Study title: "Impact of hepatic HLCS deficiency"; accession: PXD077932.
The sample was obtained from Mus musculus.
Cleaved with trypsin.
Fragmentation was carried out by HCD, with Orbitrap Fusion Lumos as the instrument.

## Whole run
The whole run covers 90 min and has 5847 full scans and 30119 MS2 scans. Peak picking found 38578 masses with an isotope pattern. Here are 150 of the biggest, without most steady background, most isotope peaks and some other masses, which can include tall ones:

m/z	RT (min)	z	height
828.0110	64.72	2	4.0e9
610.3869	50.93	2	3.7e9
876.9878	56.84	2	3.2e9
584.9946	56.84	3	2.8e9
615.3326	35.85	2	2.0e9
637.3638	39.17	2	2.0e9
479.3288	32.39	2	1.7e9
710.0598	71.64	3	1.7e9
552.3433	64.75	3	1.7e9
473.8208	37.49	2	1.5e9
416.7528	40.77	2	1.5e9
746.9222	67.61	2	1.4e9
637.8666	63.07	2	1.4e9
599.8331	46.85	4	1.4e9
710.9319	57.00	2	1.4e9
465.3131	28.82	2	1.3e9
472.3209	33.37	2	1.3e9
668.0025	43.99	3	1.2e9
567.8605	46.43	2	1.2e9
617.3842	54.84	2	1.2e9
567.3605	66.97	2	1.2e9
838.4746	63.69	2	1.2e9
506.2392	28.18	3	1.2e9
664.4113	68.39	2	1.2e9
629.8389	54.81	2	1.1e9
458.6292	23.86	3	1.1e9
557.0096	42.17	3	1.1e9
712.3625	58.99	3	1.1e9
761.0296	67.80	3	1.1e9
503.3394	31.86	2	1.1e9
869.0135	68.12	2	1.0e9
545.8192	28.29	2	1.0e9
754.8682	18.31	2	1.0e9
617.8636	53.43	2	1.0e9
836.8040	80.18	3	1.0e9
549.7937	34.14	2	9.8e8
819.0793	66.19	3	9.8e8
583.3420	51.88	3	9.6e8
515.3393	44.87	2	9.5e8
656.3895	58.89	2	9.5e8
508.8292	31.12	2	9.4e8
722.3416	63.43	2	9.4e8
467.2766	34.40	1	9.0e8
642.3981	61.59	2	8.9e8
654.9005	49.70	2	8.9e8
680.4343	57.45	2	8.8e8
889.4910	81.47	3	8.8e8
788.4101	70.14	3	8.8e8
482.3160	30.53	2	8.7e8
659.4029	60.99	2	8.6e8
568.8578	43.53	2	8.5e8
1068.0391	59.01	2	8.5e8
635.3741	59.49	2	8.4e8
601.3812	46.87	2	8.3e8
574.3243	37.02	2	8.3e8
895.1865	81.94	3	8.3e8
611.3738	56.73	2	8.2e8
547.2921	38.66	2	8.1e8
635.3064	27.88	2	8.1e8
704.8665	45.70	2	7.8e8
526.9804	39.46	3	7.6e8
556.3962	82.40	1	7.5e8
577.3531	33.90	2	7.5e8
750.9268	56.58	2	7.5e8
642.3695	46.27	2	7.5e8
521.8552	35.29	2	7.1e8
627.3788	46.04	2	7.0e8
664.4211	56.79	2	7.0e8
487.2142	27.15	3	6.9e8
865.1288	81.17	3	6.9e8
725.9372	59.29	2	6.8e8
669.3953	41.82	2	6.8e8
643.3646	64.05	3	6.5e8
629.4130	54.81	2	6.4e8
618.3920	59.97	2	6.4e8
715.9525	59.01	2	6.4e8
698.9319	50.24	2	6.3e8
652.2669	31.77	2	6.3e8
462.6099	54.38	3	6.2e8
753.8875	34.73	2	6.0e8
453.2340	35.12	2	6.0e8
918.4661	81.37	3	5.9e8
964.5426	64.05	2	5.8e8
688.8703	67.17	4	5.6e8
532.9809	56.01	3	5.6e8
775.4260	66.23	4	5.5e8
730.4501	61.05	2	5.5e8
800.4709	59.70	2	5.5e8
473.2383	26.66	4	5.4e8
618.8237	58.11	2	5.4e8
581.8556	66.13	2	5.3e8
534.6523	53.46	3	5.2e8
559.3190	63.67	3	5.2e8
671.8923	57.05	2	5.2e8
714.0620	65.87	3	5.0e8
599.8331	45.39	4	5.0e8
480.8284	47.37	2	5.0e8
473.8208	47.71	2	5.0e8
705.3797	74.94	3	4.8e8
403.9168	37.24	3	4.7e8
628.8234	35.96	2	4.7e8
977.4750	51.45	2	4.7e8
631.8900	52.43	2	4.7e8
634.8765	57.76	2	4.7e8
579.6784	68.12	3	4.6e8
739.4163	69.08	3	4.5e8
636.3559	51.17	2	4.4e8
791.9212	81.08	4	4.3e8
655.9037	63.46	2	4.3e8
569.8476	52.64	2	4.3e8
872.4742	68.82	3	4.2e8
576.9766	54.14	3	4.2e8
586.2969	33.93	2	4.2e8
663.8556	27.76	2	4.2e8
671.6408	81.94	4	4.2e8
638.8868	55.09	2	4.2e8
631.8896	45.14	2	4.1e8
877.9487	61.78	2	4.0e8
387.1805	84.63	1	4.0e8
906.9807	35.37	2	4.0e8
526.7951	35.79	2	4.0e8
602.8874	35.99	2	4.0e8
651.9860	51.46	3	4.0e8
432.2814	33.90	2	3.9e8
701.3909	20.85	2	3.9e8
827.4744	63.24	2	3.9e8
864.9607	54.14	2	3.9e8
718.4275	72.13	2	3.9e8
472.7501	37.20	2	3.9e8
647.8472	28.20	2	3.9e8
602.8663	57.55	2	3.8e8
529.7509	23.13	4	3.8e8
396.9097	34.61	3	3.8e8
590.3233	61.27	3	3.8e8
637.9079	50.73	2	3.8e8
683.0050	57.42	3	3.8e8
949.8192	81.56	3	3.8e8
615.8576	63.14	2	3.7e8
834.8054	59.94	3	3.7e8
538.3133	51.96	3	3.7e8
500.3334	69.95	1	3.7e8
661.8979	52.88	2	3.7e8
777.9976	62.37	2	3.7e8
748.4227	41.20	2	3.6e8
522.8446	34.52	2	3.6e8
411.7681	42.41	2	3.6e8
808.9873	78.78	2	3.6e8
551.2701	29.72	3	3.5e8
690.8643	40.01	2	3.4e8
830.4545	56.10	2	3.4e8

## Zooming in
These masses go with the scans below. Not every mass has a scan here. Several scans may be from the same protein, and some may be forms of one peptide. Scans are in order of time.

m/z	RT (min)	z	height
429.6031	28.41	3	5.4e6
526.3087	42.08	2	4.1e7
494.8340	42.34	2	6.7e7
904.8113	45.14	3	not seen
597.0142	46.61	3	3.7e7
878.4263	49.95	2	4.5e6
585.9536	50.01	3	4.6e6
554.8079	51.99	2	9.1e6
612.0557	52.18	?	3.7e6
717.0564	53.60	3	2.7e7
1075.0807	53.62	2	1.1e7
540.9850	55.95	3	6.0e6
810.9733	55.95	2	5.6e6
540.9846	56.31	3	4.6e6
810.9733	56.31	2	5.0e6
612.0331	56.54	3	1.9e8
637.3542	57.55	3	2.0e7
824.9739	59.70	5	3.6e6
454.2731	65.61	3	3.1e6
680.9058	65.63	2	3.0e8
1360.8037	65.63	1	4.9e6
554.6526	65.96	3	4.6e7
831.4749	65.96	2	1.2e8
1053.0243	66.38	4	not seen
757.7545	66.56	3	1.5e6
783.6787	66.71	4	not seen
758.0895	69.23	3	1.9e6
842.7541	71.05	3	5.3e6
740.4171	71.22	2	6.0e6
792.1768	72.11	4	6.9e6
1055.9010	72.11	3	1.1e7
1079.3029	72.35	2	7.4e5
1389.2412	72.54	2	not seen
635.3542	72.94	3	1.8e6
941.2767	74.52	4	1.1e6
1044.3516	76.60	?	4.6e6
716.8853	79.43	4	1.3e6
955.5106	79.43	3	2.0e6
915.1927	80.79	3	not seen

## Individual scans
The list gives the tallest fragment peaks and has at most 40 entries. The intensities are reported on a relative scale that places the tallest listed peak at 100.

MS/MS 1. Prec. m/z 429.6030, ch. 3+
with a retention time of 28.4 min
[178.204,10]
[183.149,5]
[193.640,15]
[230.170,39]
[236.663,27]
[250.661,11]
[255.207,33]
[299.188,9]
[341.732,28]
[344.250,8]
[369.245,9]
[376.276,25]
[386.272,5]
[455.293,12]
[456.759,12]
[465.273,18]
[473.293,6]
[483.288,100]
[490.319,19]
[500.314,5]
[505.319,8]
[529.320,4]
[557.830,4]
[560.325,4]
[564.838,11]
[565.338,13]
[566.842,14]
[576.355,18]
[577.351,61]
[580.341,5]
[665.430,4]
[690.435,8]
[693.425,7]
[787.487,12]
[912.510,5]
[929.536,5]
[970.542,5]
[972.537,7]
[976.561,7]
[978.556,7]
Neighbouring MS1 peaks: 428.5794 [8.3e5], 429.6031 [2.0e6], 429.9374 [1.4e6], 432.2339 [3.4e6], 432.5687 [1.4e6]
ID: [TMT6plex]-RNPLSNK[TMT6plex] 0.99
Identified fragments:
- b1^2, 193.640
- intact tag, 230.170
- b2^2, 250.661
- b3^2, 299.188
- y1, 376.276
- b1, 386.272
- y2-NH3, 473.293
- b2-NH3, 483.288
- y2, 490.319
- b2, 500.314
- y3-NH3, 560.325
- y3, 577.351
- b3-NH3, 580.341
- y4, 690.435
- b4-NH3, 693.425
- y5, 787.487

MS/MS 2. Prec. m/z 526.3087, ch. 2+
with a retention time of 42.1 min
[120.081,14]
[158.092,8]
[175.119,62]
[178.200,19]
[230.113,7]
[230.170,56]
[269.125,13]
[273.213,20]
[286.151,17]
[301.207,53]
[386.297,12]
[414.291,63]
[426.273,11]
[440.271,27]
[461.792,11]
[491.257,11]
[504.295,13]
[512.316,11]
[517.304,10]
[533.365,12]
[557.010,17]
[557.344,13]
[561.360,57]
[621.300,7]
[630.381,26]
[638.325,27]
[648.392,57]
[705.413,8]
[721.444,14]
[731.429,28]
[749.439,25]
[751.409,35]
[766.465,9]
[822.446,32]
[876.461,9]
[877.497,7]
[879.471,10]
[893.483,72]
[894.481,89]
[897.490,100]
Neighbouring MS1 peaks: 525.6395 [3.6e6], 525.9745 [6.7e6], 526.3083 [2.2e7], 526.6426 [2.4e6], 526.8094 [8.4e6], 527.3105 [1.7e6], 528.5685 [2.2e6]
ID: [TMT6plex]-AIFSTQR 0.99
Identified fragments:
- immonium F, 120.081
- y1-NH3, 158.092
- y1, 175.119
- int TQ, 230.113
- intact tag, 230.170
- a1, 273.213
- y2-NH3, 286.151
- b1, 301.207
- a2, 386.297
- b2, 414.291
- y4, 491.257
- prec-H2O^2, 517.304
- a3, 533.365
- b3, 561.360
- y5-NH3, 621.300
- b4-H2O, 630.381
- y5, 638.325
- b4, 648.392
- a5, 721.444
- b5-H2O, 731.429
- b5, 749.439
- y6, 751.409
- b6, 877.497

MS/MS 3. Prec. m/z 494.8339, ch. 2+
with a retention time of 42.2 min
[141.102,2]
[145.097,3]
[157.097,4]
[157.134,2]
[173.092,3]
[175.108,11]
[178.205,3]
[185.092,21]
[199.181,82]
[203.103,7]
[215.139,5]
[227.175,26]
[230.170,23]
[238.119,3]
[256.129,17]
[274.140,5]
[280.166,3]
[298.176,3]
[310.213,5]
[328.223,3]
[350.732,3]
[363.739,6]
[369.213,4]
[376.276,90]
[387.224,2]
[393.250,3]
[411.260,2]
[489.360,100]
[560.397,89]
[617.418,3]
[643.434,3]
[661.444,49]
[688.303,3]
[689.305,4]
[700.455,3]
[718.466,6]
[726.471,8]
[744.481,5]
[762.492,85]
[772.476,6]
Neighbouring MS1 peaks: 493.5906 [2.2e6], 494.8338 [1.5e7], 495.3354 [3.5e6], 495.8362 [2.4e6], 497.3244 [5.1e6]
ID: LITTALK[TMT6plex] 0.98
Identified fragments:
- int TA-CO, 145.097
- int TA, 173.092
- int TT-CO, 175.108
- int TT-H2O, 185.092
- a2, 199.181
- int TT, 203.103
- int IT, 215.139
- b2, 227.175
- intact tag, 230.170
- int TTA-H2O, 256.129
- int TTA, 274.140
- b3-H2O, 310.213
- b3, 328.223
- y1, 376.276
- int ITTA, 387.224
- b4-H2O, 411.260
- y2, 489.360
- y3, 560.397
- y4-H2O, 643.434
- y4, 661.444
- y5-H2O, 744.481
- y5, 762.492

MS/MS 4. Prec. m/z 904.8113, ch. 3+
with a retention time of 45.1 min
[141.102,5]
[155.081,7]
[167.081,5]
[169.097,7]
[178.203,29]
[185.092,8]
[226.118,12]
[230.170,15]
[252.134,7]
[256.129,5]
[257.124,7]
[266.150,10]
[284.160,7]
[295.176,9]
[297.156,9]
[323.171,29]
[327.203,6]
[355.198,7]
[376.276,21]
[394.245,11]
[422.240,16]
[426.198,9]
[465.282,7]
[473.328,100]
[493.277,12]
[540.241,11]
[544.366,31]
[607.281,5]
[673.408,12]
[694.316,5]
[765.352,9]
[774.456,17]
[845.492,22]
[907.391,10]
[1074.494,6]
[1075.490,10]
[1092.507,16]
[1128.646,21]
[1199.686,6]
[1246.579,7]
ID: QGAAPQAENGPAPGPAVAPSVATEAPK[TMT6plex] 0.90
Identified fragments:
- int AP-CO, 141.102
- int GP, 155.081
- int PS-H2O, 167.081
- int AP, 169.097
- int PS, 185.092
- int PQ, 226.118
- intact tag, 230.170
- int PGP, 252.134
- int APS, 256.129
- b3, 257.124
- int PAP, 266.150
- int PSV, 284.160
- int APQ, 297.156
- int GPAP, 323.171
- int VAPS, 355.198
- y1, 376.276
- int PGPAV, 422.240
- int PQAE, 426.198
- y2, 473.328
- int PGPAVA, 493.277
- int PQAEN, 540.241
- y3, 544.366
- b7-NH3, 607.281
- y4, 673.408
- y5, 774.456
- y6, 845.492
- b10-NH3, 907.391
- b12-H2O, 1074.494
- b12-NH3, 1075.490
- b12, 1092.507
- y9, 1128.646
- y10, 1199.686
- b14, 1246.579

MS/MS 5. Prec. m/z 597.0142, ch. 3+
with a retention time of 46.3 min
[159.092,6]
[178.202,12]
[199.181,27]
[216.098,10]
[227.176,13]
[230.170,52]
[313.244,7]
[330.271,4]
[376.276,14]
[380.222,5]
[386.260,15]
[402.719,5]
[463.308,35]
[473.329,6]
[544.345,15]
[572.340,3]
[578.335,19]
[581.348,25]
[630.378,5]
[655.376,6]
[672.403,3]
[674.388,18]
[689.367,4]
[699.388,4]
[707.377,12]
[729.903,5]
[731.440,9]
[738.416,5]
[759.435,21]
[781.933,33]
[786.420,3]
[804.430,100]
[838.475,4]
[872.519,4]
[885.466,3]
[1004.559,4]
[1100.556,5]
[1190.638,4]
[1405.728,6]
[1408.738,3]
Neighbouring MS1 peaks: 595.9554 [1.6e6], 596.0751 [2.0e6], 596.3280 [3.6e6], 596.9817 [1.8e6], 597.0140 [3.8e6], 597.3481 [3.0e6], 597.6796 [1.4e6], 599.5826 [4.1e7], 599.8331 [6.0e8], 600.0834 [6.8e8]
ID: ILSQWK[TMT6plex]PEDSK[TMT6plex] 0.99
Identified fragments:
- immonium W, 159.092
- a2, 199.181
- int SQ, 216.098
- b2, 227.176
- intact tag, 230.170
- y1, 376.276
- y5^2, 402.719
- y2, 463.308
- int WK[TMT6plex], 544.345
- y6-H2O^2, 572.340
- y3, 578.335
- y6^2, 581.348
- int QWK[TMT6plex], 672.403
- y7^2, 674.388
- y4-H2O, 689.367
- int K[TMT6plex]PED, 699.388
- y4, 707.377
- y8-NH3^2, 729.903
- y8^2, 738.416
- int SQWK[TMT6plex], 759.435
- y9^2, 781.933
- y5-H2O, 786.420
- y5, 804.430
- y10^2, 838.475

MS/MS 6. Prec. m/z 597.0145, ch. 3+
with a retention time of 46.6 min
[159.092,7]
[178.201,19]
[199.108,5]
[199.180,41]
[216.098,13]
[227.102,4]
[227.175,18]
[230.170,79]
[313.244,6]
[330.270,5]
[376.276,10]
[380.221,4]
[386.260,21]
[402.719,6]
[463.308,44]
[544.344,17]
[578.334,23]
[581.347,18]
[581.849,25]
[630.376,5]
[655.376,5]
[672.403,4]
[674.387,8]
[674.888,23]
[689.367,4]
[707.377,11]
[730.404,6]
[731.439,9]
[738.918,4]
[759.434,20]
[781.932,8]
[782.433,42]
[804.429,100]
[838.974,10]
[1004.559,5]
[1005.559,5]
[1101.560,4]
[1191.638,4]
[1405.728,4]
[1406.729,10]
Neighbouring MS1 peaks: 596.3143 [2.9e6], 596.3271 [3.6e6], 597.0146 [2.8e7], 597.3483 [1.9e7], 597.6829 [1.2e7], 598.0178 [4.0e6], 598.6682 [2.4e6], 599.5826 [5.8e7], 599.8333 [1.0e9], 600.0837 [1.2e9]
The same precursor as scan 5 and at about the same time. Recurring here: scan 5's y2, y3, y4, y5, y5^2, y6^2, y7^2 and y9^2.
ID: ILSQWK[TMT6plex]PEDSK[TMT6plex] 0.99
Identified fragments:
- immonium W, 159.092
- int PE-CO, 199.108
- a2, 199.180
- int SQ, 216.098
- int PE, 227.102
- b2, 227.175
- intact tag, 230.170
- y1, 376.276
- y5^2, 402.719
- y2, 463.308
- int WK[TMT6plex], 544.344
- y3, 578.334
- y6^2, 581.347
- y6^2 M+1, 581.849
- int QWK[TMT6plex], 672.403
- y7^2, 674.387
- y4-H2O, 689.367
- y4, 707.377
- int SQWK[TMT6plex], 759.434
- y9^2, 781.932
- y5, 804.429

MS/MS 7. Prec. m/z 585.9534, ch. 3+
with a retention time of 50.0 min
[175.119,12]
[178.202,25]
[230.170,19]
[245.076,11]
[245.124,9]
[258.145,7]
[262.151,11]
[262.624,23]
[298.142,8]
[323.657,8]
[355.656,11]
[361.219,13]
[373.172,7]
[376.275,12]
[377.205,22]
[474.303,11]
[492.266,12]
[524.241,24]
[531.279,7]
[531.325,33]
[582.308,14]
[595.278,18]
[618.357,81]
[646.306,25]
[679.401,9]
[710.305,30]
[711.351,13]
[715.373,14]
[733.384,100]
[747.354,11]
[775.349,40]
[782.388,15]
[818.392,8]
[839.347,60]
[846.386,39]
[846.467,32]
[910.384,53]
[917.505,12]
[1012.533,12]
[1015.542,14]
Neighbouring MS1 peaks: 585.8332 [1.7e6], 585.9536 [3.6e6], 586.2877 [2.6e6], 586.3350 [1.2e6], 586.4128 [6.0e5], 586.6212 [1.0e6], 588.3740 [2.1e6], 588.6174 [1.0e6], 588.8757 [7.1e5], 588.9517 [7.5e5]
ID: [TMT6plex]-M[Oxidation]M[Oxidation]ADEALDSGLVSR 0.99
Identified fragments:
- y1, 175.119
- intact tag, 230.170
- int DE, 245.076
- y2-NH3, 245.124
- int SGL, 258.145
- y2, 262.151
- y3, 361.219
- int LDSG, 373.172
- b1, 377.205
- y4, 474.303
- b2, 524.241
- b3-CH4SO, 531.279
- y5, 531.325
- b3, 595.278
- y6, 618.357
- b4-CH4SO, 646.306
- b4, 710.305
- y7-H2O, 715.373
- y7, 733.384
- b5-CH4SO, 775.349
- b5, 839.347
- b6-CH4SO, 846.386
- y8, 846.467
- b6, 910.384
- y9, 917.505

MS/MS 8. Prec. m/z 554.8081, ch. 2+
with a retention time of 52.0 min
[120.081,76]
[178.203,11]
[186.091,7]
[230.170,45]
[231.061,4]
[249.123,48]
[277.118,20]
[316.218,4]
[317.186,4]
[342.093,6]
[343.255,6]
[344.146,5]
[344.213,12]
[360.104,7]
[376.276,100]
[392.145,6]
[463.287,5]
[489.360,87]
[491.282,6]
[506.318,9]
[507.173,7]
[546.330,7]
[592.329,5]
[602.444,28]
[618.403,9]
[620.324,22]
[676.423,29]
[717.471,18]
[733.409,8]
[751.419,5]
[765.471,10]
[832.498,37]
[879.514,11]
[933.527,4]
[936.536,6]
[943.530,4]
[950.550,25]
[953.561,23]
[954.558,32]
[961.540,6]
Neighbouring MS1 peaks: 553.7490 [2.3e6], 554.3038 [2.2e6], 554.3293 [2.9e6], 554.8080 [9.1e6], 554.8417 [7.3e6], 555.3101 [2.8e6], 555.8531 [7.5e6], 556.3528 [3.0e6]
ID: FEDDLIK[TMT6plex] 0.99
Identified fragments:
- immonium F, 120.081
- intact tag, 230.170
- int DD, 231.061
- a2, 249.123
- b2, 277.118
- int EDD-H2O, 342.093
- int DDL, 344.146
- int EDD, 360.104
- y1, 376.276
- b3, 392.145
- y2, 489.360
- b4, 507.173
- y3, 602.444
- y4, 717.471
- y5, 832.498
- y6-H2O, 943.530
- y6, 961.540

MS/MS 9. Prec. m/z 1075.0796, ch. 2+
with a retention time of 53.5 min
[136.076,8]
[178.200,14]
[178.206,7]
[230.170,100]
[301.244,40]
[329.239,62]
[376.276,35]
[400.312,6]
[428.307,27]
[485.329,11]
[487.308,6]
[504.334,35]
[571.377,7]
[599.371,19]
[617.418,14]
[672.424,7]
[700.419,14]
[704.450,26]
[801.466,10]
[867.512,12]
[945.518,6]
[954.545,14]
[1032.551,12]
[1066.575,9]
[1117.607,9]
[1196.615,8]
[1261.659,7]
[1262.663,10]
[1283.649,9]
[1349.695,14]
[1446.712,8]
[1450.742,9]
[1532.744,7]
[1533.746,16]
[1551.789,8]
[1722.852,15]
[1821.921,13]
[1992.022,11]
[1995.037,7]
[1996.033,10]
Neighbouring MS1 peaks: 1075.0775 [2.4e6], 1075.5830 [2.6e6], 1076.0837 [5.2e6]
ID: [TMT6plex]-VVGNTTSGSYSYSIQK[TMT6plex] 0.99
Identified fragments:
- immonium Y, 136.076
- intact tag, 230.170
- a1, 301.244
- b1, 329.239
- y1, 376.276
- a2, 400.312
- b2, 428.307
- b3, 485.329
- y2-NH3, 487.308
- y2, 504.334
- a4, 571.377
- b4, 599.371
- y3, 617.418
- a5, 672.424
- b5, 700.419
- y4, 704.450
- b6, 801.466
- y5, 867.512
- b8, 945.518
- y6, 954.545
- b9, 1032.551
- prec-NH3^2, 1066.575
- y7, 1117.607
- y9, 1261.659
- y9 M+1, 1262.663
- b13, 1532.744

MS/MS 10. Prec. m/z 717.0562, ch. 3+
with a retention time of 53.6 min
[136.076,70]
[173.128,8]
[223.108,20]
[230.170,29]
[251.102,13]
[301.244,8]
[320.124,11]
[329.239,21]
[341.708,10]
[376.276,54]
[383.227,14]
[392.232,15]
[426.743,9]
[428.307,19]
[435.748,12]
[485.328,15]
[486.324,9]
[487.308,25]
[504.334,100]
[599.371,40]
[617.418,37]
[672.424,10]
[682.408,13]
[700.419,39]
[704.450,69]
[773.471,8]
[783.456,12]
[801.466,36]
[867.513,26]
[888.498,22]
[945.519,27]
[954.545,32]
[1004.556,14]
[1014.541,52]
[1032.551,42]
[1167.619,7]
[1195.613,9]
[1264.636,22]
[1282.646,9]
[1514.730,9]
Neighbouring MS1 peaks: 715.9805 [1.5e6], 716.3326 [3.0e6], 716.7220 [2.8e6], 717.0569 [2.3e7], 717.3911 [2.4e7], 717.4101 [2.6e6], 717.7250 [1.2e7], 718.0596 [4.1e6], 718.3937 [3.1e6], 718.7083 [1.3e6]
Same neutral mass as scan 9, at another charge and at about the same time. The peaks in common include that scan's b8, b9, y1, y2, y3, y4, y5 and y6.
ID: [TMT6plex]-VVGNTTSGSYSYSIQK[TMT6plex] 0.99
Identified fragments:
- immonium Y, 136.076
- int SY-CO, 223.108
- intact tag, 230.170
- int SY, 251.102
- a1, 301.244
- b1, 329.239
- y1, 376.276
- b2, 428.307
- b3, 485.328
- y2-H2O, 486.324
- y2-NH3, 487.308
- y2, 504.334
- b4, 599.371
- y3, 617.418
- a5, 672.424
- b5-H2O, 682.408
- b5, 700.419
- y4, 704.450
- a6, 773.471
- b6-H2O, 783.456
- b6, 801.466
- y5, 867.513
- b7, 888.498
- b8, 945.519
- y6, 954.545
- a9, 1004.556
- b9-H2O, 1014.541
- b9, 1032.551
- a10, 1167.619
- b10, 1195.613
- b11-H2O, 1264.636
- b11, 1282.646
- b13-H2O, 1514.730

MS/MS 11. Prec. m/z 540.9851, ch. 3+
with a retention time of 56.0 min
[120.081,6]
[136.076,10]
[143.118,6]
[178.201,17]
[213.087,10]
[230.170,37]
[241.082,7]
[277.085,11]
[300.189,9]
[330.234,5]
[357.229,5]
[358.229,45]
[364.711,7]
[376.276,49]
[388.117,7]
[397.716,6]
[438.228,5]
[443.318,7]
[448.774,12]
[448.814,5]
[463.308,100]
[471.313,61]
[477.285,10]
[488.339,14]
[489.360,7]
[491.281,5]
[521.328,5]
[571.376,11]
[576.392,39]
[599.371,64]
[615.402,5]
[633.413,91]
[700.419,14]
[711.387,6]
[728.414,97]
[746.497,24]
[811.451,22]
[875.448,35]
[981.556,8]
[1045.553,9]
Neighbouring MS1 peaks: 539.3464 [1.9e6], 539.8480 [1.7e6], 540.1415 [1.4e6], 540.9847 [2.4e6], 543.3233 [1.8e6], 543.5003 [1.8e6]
ID: [TMT6plex]-QLQEM[Oxidation]LGLSK[TMT6plex] 0.99
Identified fragments:
- intact tag, 230.170
- int EM[Oxidation], 277.085
- a1, 330.234
- b1, 358.229
- y1, 376.276
- a2, 443.318
- y2, 463.308
- b2, 471.313
- a3, 571.376
- y3, 576.392
- b3, 599.371
- y4-H2O, 615.402
- y4, 633.413
- a4, 700.419
- b4-NH3, 711.387
- b4, 728.414
- y5, 746.497
- b5-CH4SO, 811.451
- b5, 875.448
- b7-CH4SO, 981.556
- b7, 1045.553

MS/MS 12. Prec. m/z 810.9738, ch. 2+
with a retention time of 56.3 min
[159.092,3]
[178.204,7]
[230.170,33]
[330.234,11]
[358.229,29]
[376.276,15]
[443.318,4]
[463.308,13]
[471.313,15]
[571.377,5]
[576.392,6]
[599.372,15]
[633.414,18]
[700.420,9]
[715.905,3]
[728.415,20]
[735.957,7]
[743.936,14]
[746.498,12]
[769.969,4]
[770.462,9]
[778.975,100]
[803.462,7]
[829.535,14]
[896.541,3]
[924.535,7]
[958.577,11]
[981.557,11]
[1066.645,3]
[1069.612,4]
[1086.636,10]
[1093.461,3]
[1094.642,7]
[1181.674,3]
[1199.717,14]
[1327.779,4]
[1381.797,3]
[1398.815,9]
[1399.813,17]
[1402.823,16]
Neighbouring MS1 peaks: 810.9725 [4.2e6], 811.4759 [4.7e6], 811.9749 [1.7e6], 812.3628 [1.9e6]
Same neutral mass as scan 11, at another charge and at about the same time. Shared peaks include scan 11's b2, b3, b4, y1, y2, y3, y4 and y5.
ID: [TMT6plex]-QLQEM[Oxidation]LGLSK[TMT6plex] 0.99
Identified fragments:
- intact tag, 230.170
- a1, 330.234
- b1, 358.229
- y1, 376.276
- a2, 443.318
- y2, 463.308
- b2, 471.313
- a3, 571.377
- y3, 576.392
- b3, 599.372
- y4, 633.414
- a4, 700.420
- b4, 728.415
- y5, 746.498
- prec-CH4SO^2, 778.975
- y6-CH4SO, 829.535
- b6-CH4SO, 924.535
- y7-CH4SO, 958.577
- b7-CH4SO, 981.557
- y8-CH4SO, 1086.636
- b8-CH4SO, 1094.642
- b9-CH4SO, 1181.674
- y9-CH4SO, 1199.717

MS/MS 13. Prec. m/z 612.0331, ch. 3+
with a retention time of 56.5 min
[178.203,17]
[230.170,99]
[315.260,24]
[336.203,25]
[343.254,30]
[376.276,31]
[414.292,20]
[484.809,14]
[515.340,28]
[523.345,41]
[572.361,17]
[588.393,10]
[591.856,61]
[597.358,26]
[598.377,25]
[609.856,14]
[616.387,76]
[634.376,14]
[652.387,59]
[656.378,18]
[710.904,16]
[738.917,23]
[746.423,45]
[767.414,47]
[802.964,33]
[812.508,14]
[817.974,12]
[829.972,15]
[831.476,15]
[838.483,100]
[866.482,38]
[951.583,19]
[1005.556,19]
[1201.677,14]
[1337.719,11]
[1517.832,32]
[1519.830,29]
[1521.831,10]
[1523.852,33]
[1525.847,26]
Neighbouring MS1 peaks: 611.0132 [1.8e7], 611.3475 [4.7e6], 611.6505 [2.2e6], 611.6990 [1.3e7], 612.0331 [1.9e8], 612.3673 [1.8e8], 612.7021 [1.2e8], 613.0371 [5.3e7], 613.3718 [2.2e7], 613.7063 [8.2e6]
ID: [TMT6plex]-LATTPVRVDEFK[TMT6plex] 0.99
Identified fragments:
- intact tag, 230.170
- a1, 315.260
- b1, 343.254
- y1, 376.276
- b2, 414.292
- b7^2, 484.809
- b3, 515.340
- y2, 523.345
- a4, 588.393
- b9^2, 591.856
- b4-H2O, 598.377
- y8^2, 609.856
- b4, 616.387
- y3-H2O, 634.376
- y3, 652.387
- b10^2, 656.378
- y10^2, 710.904
- y11^2, 746.423
- y4, 767.414
- b6, 812.508
- y5, 866.482
- b7-NH3, 951.583
- y6-NH3, 1005.556
- y8-NH3, 1201.677

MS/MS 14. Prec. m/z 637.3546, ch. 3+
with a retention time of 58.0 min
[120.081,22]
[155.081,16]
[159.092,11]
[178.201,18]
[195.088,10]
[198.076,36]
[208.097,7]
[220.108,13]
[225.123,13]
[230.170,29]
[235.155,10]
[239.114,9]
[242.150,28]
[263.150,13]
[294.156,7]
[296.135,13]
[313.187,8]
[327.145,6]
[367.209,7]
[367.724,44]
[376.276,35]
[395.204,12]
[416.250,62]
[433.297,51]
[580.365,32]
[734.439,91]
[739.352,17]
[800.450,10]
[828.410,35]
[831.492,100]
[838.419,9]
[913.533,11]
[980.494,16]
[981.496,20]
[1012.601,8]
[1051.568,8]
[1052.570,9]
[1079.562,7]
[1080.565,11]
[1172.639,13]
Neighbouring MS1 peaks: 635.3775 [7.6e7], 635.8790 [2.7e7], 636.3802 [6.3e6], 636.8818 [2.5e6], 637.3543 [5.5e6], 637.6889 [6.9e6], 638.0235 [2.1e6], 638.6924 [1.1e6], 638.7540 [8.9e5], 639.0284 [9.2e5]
ID: LQASWVTHGVPPGFGK[TMT6plex] 0.99
Identified fragments:
- immonium F, 120.081
- int PG, 155.081
- immonium W, 159.092
- int HG, 195.088
- b2-NH3, 225.123
- intact tag, 230.170
- int TH, 239.114
- b2, 242.150
- int HGV, 294.156
- int THG, 296.135
- b3, 313.187
- y5^2, 367.724
- y1, 376.276
- int VTHG, 395.204
- y6^2, 416.250
- y2, 433.297
- y3, 580.365
- y5, 734.439
- y6, 831.492
- y7-NH3, 913.533
- b9, 980.494
- b9 M+1, 981.496
- a10, 1051.568
- a10 M+1, 1052.570
- b10, 1079.562

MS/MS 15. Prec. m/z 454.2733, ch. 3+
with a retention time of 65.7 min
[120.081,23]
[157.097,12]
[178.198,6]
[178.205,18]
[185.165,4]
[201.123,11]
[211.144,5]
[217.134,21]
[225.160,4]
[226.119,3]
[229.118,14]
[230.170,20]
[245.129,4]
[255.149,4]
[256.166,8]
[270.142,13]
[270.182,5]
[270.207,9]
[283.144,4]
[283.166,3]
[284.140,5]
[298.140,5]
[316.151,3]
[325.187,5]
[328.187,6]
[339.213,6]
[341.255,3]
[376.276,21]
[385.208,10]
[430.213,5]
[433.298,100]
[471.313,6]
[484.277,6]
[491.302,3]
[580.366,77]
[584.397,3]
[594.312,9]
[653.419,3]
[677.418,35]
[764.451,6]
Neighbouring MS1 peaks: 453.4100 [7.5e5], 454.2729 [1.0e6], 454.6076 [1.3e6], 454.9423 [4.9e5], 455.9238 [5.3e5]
ID: VGVIDLSPFGK[TMT6plex] 0.99
Identified fragments:
- immonium F, 120.081
- b2, 157.097
- int LS, 201.123
- int PF-CO, 217.134
- int ID, 229.118
- intact tag, 230.170
- int PF, 245.129
- b3, 256.166
- int GVI, 270.182
- int DLS-H2O, 298.140
- int DLS, 316.151
- int VID, 328.187
- y4^2, 339.213
- y1, 376.276
- int GVID, 385.208
- y2, 433.298
- b5, 484.277
- y3, 580.366
- y4, 677.418
- y5, 764.451

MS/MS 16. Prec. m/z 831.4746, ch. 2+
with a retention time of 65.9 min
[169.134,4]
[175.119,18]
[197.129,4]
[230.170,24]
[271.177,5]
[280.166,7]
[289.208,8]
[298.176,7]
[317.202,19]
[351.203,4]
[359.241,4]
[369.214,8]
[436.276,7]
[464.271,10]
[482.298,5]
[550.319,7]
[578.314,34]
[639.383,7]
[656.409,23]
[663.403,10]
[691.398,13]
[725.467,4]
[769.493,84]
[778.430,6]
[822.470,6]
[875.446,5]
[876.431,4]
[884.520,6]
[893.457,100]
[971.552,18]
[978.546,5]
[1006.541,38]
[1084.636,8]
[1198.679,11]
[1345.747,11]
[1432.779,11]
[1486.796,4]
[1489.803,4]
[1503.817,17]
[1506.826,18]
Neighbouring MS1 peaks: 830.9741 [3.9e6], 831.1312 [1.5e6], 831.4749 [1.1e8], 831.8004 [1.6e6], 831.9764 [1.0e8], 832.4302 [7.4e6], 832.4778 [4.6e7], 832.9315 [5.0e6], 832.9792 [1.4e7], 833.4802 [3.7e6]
ID: [TMT6plex]-SFNISDIPVTAIR 0.99
Identified fragments:
- int PV-CO, 169.134
- y1, 175.119
- int PV, 197.129
- intact tag, 230.170
- y2-NH3, 271.177
- int PVT-H2O, 280.166
- a1, 289.208
- int PVT, 298.176
- b1, 317.202
- y3, 359.241
- int PVTA, 369.214
- a2, 436.276
- b2, 464.271
- int PVTAI, 482.298
- a3, 550.319
- b3, 578.314
- y6-NH3, 639.383
- y6, 656.409
- a4, 663.403
- b4, 691.398
- y7, 769.493
- b5, 778.430
- prec-H2O^2, 822.470
- b6-H2O, 875.446
- b6-NH3, 876.431
- y8, 884.520
- b6, 893.457
- y9, 971.552
- a7, 978.546
- b7, 1006.541
- y10, 1084.636
- y11, 1198.679
- y12, 1345.747

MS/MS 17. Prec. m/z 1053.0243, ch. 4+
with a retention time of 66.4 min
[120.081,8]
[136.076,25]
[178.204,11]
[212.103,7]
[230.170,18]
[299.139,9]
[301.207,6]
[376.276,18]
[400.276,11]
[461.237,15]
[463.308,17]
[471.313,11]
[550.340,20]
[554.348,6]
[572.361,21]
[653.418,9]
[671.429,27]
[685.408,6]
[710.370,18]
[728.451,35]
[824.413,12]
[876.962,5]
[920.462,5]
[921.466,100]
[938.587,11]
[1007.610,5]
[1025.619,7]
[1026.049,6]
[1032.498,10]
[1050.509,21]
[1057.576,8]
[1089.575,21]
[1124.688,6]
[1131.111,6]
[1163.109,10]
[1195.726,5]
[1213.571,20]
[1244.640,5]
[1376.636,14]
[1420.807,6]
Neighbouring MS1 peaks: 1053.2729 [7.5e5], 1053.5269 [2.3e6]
ID: [TMT6plex]-AVATVGPISVAM[Oxidation]DASHPSLQFYSSGIYYEPNC[Carbamidomethyl]SSK[TMT6plex] picked at isotope +1 0.95
Identified fragments:
- immonium F, 120.081
- immonium Y, 136.076
- int PN, 212.103
- intact tag, 230.170
- b1, 301.207
- y1, 376.276
- b2, 400.276
- y6^2, 461.237
- y2, 463.308
- b3, 471.313
- y3, 550.340
- b4-H2O, 554.348
- b4, 572.361
- b5-H2O, 653.418
- b5, 671.429
- y4, 710.370
- b6, 728.451
- y5, 824.413
- b16^2, 876.962
- y6, 921.466
- b8, 938.587
- b9-H2O, 1007.610
- b9, 1025.619
- y7-H2O, 1032.498
- y7, 1050.509
- b20^2, 1089.575
- b10, 1124.688
- b21^2, 1163.109
- b11, 1195.726
- y8, 1213.571
- b22^2, 1244.640
- y9, 1376.636

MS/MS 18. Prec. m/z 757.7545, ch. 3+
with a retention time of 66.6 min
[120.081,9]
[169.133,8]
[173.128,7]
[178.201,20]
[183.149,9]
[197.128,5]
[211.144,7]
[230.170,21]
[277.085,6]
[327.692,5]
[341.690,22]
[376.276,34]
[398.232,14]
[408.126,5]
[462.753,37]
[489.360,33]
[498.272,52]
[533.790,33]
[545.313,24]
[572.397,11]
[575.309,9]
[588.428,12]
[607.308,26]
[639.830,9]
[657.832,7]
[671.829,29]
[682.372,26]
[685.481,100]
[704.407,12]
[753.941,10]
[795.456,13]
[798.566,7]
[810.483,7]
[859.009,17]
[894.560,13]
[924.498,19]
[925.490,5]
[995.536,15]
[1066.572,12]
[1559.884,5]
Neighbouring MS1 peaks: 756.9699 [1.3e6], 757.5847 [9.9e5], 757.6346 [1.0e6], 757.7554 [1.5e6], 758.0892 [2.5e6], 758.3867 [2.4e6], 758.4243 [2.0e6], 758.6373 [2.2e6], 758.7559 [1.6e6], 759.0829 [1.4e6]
ID: [TMT6plex]-ISDHLEAAM[Oxidation]EMIPVLK[TMT6plex] 0.99
Identified fragments:
- int PV-CO, 169.133
- int IP-CO, 183.149
- int PV, 197.128
- int IP, 211.144
- intact tag, 230.170
- int M[Oxidation]E, 277.085
- b4^2, 341.690
- y1, 376.276
- b5^2, 398.232
- int M[Oxidation]EM, 408.126
- b6^2, 462.753
- y2, 489.360
- b7^2, 498.272
- b8^2, 533.790
- b3, 545.313
- y3, 588.428
- b9^2, 607.308
- b10^2, 671.829
- b4, 682.372
- y4, 685.481
- b5, 795.456
- y5, 798.566
- b6, 924.498
- b7, 995.536
- b8, 1066.572

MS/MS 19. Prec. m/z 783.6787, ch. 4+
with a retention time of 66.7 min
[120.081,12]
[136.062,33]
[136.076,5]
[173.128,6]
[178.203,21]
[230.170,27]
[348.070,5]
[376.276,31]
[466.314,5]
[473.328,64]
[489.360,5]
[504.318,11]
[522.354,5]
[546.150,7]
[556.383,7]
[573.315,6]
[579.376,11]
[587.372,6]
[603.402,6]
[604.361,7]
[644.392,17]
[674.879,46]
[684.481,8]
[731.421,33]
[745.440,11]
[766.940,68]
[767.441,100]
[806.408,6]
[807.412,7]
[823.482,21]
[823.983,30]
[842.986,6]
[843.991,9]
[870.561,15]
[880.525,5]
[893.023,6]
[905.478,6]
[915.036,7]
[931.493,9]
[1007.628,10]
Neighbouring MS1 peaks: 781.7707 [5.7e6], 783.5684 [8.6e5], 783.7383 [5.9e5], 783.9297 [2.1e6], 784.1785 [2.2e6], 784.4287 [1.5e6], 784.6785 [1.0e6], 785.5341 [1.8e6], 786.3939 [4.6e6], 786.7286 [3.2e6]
ID: [TMT6plex]-SELTAGSTWHAAGLTTYFHPGINLK[TMT6plex] picked at isotope +1 0.75
Identified fragments:
- immonium F, 120.081
- immonium Y, 136.076
- intact tag, 230.170
- y1, 376.276
- y2, 489.360
- y7^2, 504.318
- y3, 603.402
- b5, 731.421
- b14^2, 806.408
- y6, 870.561
- y7, 1007.628

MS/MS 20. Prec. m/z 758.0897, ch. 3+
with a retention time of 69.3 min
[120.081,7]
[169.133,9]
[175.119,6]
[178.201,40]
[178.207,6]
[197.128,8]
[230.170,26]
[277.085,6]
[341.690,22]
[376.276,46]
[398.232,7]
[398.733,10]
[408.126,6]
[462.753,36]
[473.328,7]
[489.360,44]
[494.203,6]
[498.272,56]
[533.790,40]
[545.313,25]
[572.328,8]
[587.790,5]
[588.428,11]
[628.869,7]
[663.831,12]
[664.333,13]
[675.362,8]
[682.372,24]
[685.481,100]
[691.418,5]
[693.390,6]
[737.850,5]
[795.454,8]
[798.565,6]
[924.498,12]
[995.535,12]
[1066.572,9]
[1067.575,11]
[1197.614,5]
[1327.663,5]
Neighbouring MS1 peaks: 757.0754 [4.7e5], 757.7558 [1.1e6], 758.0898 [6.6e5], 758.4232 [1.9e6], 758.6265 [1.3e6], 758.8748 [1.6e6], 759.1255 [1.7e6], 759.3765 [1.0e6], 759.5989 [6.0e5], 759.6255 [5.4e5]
ID: [TMT6plex]-ISDHLEAAMEM[Oxidation]IPVLK[TMT6plex] picked at isotope +1 0.98
Identified fragments:
- int PV-CO, 169.133
- int PV, 197.128
- intact tag, 230.170
- int EM[Oxidation], 277.085
- b4^2, 341.690
- y1, 376.276
- b5^2, 398.232
- b5^2 M+1, 398.733
- int MEM[Oxidation], 408.126
- b6^2, 462.753
- y2, 489.360
- b7^2, 498.272
- b8^2, 533.790
- b3, 545.313
- y3, 588.428
- b10^2, 663.831
- b10^2 M+1, 664.333
- b4, 682.372
- y4, 685.481
- b5, 795.454
- y5, 798.565
- b6, 924.498
- b7, 995.535
- b8, 1066.572
- b8 M+1, 1067.575
- b9, 1197.614

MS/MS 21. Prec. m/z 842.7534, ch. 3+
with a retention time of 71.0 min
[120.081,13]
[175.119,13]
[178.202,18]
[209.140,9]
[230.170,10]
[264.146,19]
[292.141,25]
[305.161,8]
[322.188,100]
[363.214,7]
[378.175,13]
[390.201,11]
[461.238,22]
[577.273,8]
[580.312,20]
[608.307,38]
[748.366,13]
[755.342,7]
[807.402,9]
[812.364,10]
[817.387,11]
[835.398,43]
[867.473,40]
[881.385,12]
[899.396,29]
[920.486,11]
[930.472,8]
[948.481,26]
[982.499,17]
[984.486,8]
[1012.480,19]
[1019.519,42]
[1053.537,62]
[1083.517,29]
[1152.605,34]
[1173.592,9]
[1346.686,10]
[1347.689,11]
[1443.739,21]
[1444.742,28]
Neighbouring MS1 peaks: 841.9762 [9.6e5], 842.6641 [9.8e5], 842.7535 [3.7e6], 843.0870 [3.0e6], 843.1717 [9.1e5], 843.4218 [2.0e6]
ID: [TMT6plex]-C[Carbamidomethyl]AFM[Oxidation]GSLAPGHVADFLVADFR 0.99
Identified fragments:
- immonium F, 120.081
- y1, 175.119
- intact tag, 230.170
- int PGH, 292.141
- y2-NH3, 305.161
- y2, 322.188
- b1, 390.201
- b2, 461.238
- int PGHVAD, 577.273
- a3, 580.312
- b3, 608.307
- b5-CH4SO, 748.366
- b4, 755.342
- b5, 812.364
- b6-CH4SO, 835.398
- y7, 867.473
- b6-H2O, 881.385
- b6, 899.396
- b7-CH4SO, 948.481
- y8, 982.499
- a7, 984.486
- b7, 1012.480
- b8-CH4SO, 1019.519
- y9, 1053.537
- b8, 1083.517
- y10, 1152.605
- b10-CH4SO, 1173.592
- y12, 1346.686
- y12 M+1, 1347.689
- y13, 1443.739
- y13 M+1, 1444.742

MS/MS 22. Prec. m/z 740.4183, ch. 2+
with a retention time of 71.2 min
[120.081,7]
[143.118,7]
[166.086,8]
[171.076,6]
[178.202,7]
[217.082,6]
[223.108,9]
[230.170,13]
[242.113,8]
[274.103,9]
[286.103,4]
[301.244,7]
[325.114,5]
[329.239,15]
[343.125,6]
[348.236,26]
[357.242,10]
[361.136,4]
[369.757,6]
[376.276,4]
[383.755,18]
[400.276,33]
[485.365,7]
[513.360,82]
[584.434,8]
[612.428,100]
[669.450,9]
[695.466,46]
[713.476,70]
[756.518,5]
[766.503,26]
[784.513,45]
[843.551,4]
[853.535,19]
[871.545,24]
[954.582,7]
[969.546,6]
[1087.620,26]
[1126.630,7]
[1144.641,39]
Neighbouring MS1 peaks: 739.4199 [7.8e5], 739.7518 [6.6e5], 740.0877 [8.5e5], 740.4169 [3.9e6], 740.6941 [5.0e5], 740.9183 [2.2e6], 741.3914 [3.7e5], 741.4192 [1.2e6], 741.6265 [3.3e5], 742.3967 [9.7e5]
ID: [TMT6plex]-VALVTASTDGIGF 0.99
Identified fragments:
- immonium F, 120.081
- y1, 166.086
- int TD, 217.082
- y2, 223.108
- intact tag, 230.170
- int TDG, 274.103
- a1, 301.244
- b1, 329.239
- int STDG, 361.136
- b2, 400.276
- a3, 485.365
- b3, 513.360
- a4, 584.434
- b4, 612.428
- b5-H2O, 695.466
- b5, 713.476
- a6, 756.518
- b6-H2O, 766.503
- b6, 784.513
- a7, 843.551
- b7-H2O, 853.535
- b7, 871.545
- b8-H2O, 954.582
- b9, 1087.620
- b10-H2O, 1126.630
- b10, 1144.641

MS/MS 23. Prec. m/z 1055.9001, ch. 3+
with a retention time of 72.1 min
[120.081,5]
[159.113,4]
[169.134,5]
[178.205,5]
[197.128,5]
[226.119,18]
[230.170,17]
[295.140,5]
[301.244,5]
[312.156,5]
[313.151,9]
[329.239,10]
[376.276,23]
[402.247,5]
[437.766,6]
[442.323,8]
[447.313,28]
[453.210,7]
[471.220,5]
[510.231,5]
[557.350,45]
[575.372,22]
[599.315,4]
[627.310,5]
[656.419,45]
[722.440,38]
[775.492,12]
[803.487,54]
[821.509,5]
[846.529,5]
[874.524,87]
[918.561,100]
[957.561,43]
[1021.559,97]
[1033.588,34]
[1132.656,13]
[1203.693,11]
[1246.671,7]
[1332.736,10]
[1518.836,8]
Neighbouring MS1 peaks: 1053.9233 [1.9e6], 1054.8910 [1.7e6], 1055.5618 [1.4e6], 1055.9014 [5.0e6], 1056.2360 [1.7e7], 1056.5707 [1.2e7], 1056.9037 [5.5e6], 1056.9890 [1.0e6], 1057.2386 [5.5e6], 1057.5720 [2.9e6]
ID: [TMT6plex]-VIDVFAM[Oxidation]PQSGTGVSVEAVDPVFQAK[TMT6plex] 0.99
Identified fragments:
- immonium F, 120.081
- int PV-CO, 169.134
- int PV, 197.128
- int PQ, 226.119
- intact tag, 230.170
- int PQS-H2O, 295.140
- a1, 301.244
- int VDP, 312.156
- int PQS, 313.151
- b1, 329.239
- y1, 376.276
- b2, 442.323
- y2, 447.313
- int PQSGT, 471.220
- b3, 557.350
- y3, 575.372
- b4, 656.419
- y4, 722.440
- a5, 775.492
- b5, 803.487
- y5, 821.509
- a6, 846.529
- b6, 874.524
- y6, 918.561
- b7-CH4SO, 957.561
- b7, 1021.559
- y7, 1033.588
- y8, 1132.656
- y9, 1203.693
- b9, 1246.671
- y10, 1332.736
- y12, 1518.836

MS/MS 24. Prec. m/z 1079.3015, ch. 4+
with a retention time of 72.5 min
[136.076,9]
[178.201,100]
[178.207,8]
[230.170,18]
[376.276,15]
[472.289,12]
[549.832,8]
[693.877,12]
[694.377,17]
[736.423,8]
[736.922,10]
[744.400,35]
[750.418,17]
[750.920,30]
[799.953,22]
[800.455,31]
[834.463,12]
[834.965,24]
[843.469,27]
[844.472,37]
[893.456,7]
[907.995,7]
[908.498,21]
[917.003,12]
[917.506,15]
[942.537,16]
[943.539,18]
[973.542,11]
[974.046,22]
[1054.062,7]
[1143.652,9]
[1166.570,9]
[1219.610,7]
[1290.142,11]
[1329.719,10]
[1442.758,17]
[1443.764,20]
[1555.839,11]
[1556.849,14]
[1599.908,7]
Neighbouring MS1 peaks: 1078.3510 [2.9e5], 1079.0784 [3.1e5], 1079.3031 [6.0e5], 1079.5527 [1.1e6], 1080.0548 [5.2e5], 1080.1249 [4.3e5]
ID: [TMT6plex]-LGK[TMT6plex]PEDC[Carbamidomethyl]AGIVSFLC[Carbamidomethyl]SEDASYINGETVVVGGGTPSRL picked at isotope +1 0.90
Identified fragments:
- immonium Y, 136.076
- intact tag, 230.170
- y4, 472.289
- b6^2, 549.832
- b9^2, 693.877
- b9^2 M+1, 694.377
- y8, 744.400
- b10^2, 750.418
- b10^2 M+1, 750.920
- b11^2, 799.953
- b11^2 M+1, 800.455
- b12-H2O^2, 834.463
- b12-H2O^2 M+1, 834.965
- y9, 843.469
- y9 M+1, 844.472
- b13-H2O^2, 907.995
- b13-NH3^2, 908.498
- b13^2, 917.003
- b13^2 M+1, 917.506
- y10, 942.537
- y10 M+1, 943.539
- b14^2, 973.542
- b14^2 M+1, 974.046
- b8, 1329.719
- y15, 1442.758
- y15 M+1, 1443.764
- y16, 1555.839
- y16 M+1, 1556.849

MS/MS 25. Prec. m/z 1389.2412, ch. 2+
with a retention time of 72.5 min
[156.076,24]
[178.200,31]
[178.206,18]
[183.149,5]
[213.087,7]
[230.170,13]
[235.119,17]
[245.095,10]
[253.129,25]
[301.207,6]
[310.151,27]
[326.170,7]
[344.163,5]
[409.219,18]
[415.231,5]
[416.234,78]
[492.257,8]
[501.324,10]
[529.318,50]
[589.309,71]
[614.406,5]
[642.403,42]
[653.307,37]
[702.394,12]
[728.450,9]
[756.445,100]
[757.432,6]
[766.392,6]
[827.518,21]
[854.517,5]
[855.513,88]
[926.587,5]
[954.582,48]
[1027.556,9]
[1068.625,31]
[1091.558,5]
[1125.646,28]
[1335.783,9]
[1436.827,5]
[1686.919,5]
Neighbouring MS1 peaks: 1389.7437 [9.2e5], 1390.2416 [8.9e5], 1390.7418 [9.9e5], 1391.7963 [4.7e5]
ID: [TMT6plex]-ADIINVVNGPITYSPDILPM[Oxidation]VGPH 0.95 or [TMT6plex]-ADIINVVNGPITYSPDILP[Oxidation]MVGPH 0.05
Identified fragments for the leading candidate:
- y1, 156.076
- int PD, 213.087
- intact tag, 230.170
- y2-H2O, 235.119
- int PM[Oxidation], 245.095
- y2, 253.129
- b1, 301.207
- y3, 310.151
- int PDI, 326.170
- int PM[Oxidation]V, 344.163
- y4, 409.219
- b2, 416.234
- y5-CH4SO, 492.257
- a3, 501.324
- b3, 529.318
- y6-CH4SO, 589.309
- a4, 614.406
- b4, 642.403
- y6, 653.307
- y7-CH4SO, 702.394
- a5, 728.450
- b5, 756.445
- y7, 766.392
- a6, 827.518
- b6, 855.513
- a7, 926.587
- b7, 954.582
- y10-CH4SO, 1027.556
- b8, 1068.625
- y10, 1091.558
- b9, 1125.646
- b11, 1335.783
- b12, 1436.827
- b14, 1686.919

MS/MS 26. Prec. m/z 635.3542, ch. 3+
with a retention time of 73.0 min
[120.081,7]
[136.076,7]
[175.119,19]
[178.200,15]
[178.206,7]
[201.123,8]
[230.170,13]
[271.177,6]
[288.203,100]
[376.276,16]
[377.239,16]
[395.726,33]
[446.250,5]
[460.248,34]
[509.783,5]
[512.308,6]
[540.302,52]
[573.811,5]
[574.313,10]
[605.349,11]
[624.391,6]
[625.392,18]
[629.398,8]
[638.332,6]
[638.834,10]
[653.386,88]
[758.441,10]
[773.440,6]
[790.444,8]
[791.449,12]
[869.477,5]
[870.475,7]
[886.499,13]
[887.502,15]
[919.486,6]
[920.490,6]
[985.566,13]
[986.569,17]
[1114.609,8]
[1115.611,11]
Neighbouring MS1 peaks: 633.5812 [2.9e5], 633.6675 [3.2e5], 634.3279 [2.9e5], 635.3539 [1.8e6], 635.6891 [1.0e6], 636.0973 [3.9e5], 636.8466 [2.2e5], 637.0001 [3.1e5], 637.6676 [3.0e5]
ID: [TMT6plex]-FYIHEVQELIDIR 0.99
Identified fragments:
- immonium F, 120.081
- immonium Y, 136.076
- y1, 175.119
- intact tag, 230.170
- y2-NH3, 271.177
- y2, 288.203
- b1, 377.239
- b4^2, 395.726
- b5^2, 460.248
- b6^2, 509.783
- a2, 512.308
- b2, 540.302
- b7^2, 573.811
- a3, 625.392
- y5, 629.398
- b8^2, 638.332
- b3, 653.386
- y6, 758.441
- b4, 790.444
- y7-NH3, 869.477
- y7, 886.499
- b5, 919.486
- b5 M+1, 920.490
- y8, 985.566
- y9, 1114.609

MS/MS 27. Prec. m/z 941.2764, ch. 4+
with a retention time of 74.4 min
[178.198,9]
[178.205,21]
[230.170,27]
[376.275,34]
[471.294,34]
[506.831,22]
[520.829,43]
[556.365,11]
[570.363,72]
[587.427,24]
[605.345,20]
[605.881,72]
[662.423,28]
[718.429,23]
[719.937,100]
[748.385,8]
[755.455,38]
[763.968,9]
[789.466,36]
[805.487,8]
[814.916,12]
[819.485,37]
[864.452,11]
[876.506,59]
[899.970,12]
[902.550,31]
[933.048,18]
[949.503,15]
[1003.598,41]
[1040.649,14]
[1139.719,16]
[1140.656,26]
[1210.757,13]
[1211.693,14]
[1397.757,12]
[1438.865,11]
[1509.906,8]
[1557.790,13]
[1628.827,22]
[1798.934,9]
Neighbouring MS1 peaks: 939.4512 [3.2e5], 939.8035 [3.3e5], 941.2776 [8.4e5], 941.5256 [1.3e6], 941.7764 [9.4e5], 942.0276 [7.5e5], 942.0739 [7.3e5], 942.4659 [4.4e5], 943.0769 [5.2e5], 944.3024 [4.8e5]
ID: [TMT6plex]-K[TMT6plex]PEQVVALDAQNIVAVAC[Carbamidomethyl]GEAHTLALNDK[TMT6plex] 0.99
Identified fragments:
- intact tag, 230.170
- y1, 376.275
- b4^2, 471.294
- b5^2, 520.829
- b6^2, 570.363
- b1, 587.427
- y3, 605.345
- b7^2, 605.881
- b8^2, 662.423
- y4, 718.429
- b9^2, 719.937
- b10^2, 755.455
- y5, 789.466
- y13^2, 814.916
- b11^2, 819.485
- y14^2, 864.452
- b12^2, 876.506
- y15^2, 899.970
- y6, 902.550
- b13^2, 933.048
- y16^2, 949.503
- y7, 1003.598
- b5, 1040.649
- b6, 1139.719
- y8, 1140.656
- b7, 1210.757
- y9, 1211.693
- y11, 1397.757
- b9, 1438.865
- b10, 1509.906
- y12, 1557.790
- y13, 1628.827
- y15, 1798.934

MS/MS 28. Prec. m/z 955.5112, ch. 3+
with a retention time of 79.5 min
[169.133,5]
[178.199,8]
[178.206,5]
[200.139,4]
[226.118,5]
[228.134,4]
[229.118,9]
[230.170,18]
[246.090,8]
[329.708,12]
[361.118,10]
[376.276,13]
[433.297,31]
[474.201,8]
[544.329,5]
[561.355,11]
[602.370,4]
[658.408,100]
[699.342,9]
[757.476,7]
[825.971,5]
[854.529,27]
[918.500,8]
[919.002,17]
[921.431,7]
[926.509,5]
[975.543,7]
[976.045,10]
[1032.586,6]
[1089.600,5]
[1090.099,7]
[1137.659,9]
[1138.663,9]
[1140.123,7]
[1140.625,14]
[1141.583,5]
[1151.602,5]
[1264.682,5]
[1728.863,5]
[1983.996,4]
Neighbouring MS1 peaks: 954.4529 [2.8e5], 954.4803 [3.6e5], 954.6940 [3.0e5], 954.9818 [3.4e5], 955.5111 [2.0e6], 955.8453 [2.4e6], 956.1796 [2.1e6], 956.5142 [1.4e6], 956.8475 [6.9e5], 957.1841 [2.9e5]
ID: IDMNLTDLLGELQRDPWPVPQGK[TMT6plex] 0.90
Identified fragments:
- int NL-CO, 200.139
- int PQ, 226.118
- int NL, 228.134
- b2, 229.118
- intact tag, 230.170
- int MN, 246.090
- y4^2, 329.708
- int DMN, 361.118
- y1, 376.276
- y2, 433.297
- b4, 474.201
- y3-NH3, 544.329
- y3, 561.355
- y4, 658.408
- y5, 757.476
- y6, 854.529
- y14^2, 918.500
- y8, 1137.659
- y8 M+1, 1138.663

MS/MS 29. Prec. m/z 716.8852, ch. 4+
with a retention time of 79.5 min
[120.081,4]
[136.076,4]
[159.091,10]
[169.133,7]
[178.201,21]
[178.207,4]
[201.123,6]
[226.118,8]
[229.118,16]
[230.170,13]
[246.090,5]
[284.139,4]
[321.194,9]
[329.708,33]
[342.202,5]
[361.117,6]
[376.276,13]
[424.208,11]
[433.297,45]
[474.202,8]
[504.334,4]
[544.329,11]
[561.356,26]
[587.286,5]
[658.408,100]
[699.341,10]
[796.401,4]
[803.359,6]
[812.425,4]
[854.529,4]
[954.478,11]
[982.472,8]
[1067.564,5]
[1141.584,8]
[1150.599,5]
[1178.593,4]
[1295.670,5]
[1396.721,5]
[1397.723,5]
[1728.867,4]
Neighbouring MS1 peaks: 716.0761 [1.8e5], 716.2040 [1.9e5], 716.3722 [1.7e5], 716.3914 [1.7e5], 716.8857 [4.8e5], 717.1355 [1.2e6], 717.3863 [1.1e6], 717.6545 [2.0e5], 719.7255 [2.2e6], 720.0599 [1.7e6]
The same neutral mass as scan 28, at another charge and at about the same time. Shared peaks include scan 28's b2, b4, y1, y2, y3, y4, y4^2 and y6.
ID: IDMNLTDLLGELQRDPWPVPQGK[TMT6plex] 0.90
Identified fragments:
- immonium W, 159.091
- a2, 201.123
- int PQ, 226.118
- b2, 229.118
- intact tag, 230.170
- int MN, 246.090
- int PW, 284.139
- y4-NH3^2, 321.194
- y4^2, 329.708
- int DLL, 342.202
- int DMN, 361.117
- y1, 376.276
- y2, 433.297
- b4, 474.202
- y3-NH3, 544.329
- y3, 561.356
- b5, 587.286
- y4, 658.408
- b7, 803.359
- y6, 854.529

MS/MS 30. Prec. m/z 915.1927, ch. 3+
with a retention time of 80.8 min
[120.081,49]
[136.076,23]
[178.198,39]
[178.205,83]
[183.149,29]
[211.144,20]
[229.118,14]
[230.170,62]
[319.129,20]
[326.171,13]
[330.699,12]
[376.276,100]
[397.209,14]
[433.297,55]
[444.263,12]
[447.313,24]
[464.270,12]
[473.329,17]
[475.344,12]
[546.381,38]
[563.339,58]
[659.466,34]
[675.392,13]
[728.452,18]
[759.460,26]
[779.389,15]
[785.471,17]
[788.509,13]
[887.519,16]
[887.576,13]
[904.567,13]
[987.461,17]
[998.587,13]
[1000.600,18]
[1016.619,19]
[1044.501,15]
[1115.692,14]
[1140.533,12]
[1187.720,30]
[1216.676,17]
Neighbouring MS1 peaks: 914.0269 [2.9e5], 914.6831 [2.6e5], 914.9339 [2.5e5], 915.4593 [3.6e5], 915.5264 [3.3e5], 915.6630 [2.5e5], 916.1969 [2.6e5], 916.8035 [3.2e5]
ID: [TMT6plex]-AYVPVQLSEVGQQVEVELLGK[TMT6plex] 0.99
Identified fragments:
- immonium Y, 136.076
- int EV, 229.118
- intact tag, 230.170
- y1, 376.276
- y2, 433.297
- b2, 464.270
- y3, 546.381
- b3, 563.339
- y4, 659.466
- b5, 759.460
- y5, 788.509
- b6, 887.519
- y6, 887.576
- b7, 1000.600
- y7, 1016.619
- y8, 1115.692
- b9, 1216.676

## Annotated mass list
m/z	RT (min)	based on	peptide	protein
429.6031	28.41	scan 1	[TMT6plex]-RNPLSNK[TMT6plex]	Dhrs4
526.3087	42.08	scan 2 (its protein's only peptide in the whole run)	[TMT6plex]-AIFSTQR	Gys2 (rests on one peptide)
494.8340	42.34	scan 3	LITTALK[TMT6plex]	Dhrs4 (or a close relative)
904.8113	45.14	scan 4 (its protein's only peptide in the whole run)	QGAAPQAENGPAPGPAVAPSVATEAPK[TMT6plex]	Sart3 (rests on one peptide)
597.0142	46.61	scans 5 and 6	ILSQWK[TMT6plex]PEDSK[TMT6plex]	Aadat
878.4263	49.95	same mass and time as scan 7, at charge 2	[TMT6plex]-M[Oxidation]M[Oxidation]ADEALDSGLVSR	Ech1
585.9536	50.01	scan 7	[TMT6plex]-M[Oxidation]M[Oxidation]ADEALDSGLVSR	Ech1
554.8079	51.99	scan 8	FEDDLIK[TMT6plex]	Aadat
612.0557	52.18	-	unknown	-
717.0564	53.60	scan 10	[TMT6plex]-VVGNTTSGSYSYSIQK[TMT6plex]	Dmgdh
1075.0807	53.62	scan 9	[TMT6plex]-VVGNTTSGSYSYSIQK[TMT6plex]	Dmgdh
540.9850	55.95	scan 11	[TMT6plex]-QLQEM[Oxidation]LGLSK[TMT6plex]	Sec23a
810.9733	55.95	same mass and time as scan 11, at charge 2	[TMT6plex]-QLQEM[Oxidation]LGLSK[TMT6plex]	Sec23a
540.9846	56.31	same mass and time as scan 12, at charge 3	[TMT6plex]-QLQEM[Oxidation]LGLSK[TMT6plex]	Sec23a
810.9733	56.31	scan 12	[TMT6plex]-QLQEM[Oxidation]LGLSK[TMT6plex]	Sec23a
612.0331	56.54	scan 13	[TMT6plex]-LATTPVRVDEFK[TMT6plex]	Dmgdh
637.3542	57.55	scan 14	LQASWVTHGVPPGFGK[TMT6plex]	Dmgdh
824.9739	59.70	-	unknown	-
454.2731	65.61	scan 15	VGVIDLSPFGK[TMT6plex]	Dmgdh
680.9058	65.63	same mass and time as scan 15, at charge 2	VGVIDLSPFGK[TMT6plex]	Dmgdh
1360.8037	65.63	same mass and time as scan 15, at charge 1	VGVIDLSPFGK[TMT6plex]	Dmgdh
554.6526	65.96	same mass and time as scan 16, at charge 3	[TMT6plex]-SFNISDIPVTAIR	Dmgdh
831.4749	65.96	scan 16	[TMT6plex]-SFNISDIPVTAIR	Dmgdh
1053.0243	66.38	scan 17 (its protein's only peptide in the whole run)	[TMT6plex]-AVATVGPISVAM[Oxidation]DASHPSLQFYSSGIYYEPNC[Carbamidomethyl]SSK[TMT6plex] picked at isotope +1	Ctsl (rests on one peptide)
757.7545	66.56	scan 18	[TMT6plex]-ISDHLEAAM[Oxidation]EMIPVLK[TMT6plex]	Dmgdh
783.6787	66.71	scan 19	[TMT6plex]-SELTAGSTWHAAGLTTYFHPGINLK[TMT6plex] picked at isotope +1 (uncertain)	Dmgdh, if the peptide is right
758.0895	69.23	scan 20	[TMT6plex]-ISDHLEAAMEM[Oxidation]IPVLK[TMT6plex] picked at isotope +1	Dmgdh
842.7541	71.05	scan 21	[TMT6plex]-C[Carbamidomethyl]AFM[Oxidation]GSLAPGHVADFLVADFR	Khk
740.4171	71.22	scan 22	[TMT6plex]-VALVTASTDGIGF	Dhrs4
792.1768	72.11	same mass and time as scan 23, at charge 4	[TMT6plex]-VIDVFAM[Oxidation]PQSGTGVSVEAVDPVFQAK[TMT6plex]	Psmd14
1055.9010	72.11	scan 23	[TMT6plex]-VIDVFAM[Oxidation]PQSGTGVSVEAVDPVFQAK[TMT6plex]	Psmd14
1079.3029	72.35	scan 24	[TMT6plex]-LGK[TMT6plex]PEDC[Carbamidomethyl]AGIVSFLC[Carbamidomethyl]SEDASYINGETVVVGGGTPSRL picked at isotope +1	Dhrs4
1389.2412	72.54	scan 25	[TMT6plex]-ADIINVVNGPITYSPDILPM[Oxidation]VGPH (site uncertain)	Dmgdh
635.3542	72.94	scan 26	[TMT6plex]-FYIHEVQELIDIR	Herc4
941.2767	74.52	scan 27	[TMT6plex]-K[TMT6plex]PEQVVALDAQNIVAVAC[Carbamidomethyl]GEAHTLALNDK[TMT6plex]	Herc4
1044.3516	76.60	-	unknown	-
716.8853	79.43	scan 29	IDMNLTDLLGELQRDPWPVPQGK[TMT6plex]	Sec23a
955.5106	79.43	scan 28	IDMNLTDLLGELQRDPWPVPQGK[TMT6plex]	Sec23a
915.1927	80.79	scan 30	[TMT6plex]-AYVPVQLSEVGQQVEVELLGK[TMT6plex]	Dmgdh

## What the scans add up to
- Scans 1, 3, 22 and 24: 4 peptides of Dehydrogenase/reductase SDR family member 4 (Dhrs4, Q99LB2). These scans cover residues 28-47, 100-106 and 243-279 of its 279 residues. 1 of the peptides could also come from a close relative.
- Scans 5, 6 and 8: 2 peptides of Kynurenine/alpha-aminoadipate aminotransferase, mitochondrial (Aadat, Q9WVM8). These scans cover residues 63-69 and 174-184 of its 425 residues.
- Scans 9, 10, 13, 14, 15, 16, 18, 20, 25 and 30: 8 peptides of Dimethylglycine dehydrogenase, mitochondrial (Dmgdh, Q9DBT9). These scans cover residues 130-141, 313-328, 338-353, 355-378, 522-532, 654-666, 789-804 and 809-829 of its 869 residues. Scan 19 may belong here too.
- Scans 11, 12, 28 and 29: 2 peptides of Protein transport protein Sec23A (Sec23a, Q01405). These scans cover residues 199-208 and 236-258 of its 765 residues.
- Scans 26 and 27: 2 peptides of Probable E3 ubiquitin-protein ligase HERC4 (Herc4, Q6PAV2). These scans cover residues 74-102 and 616-628 of its 1057 residues.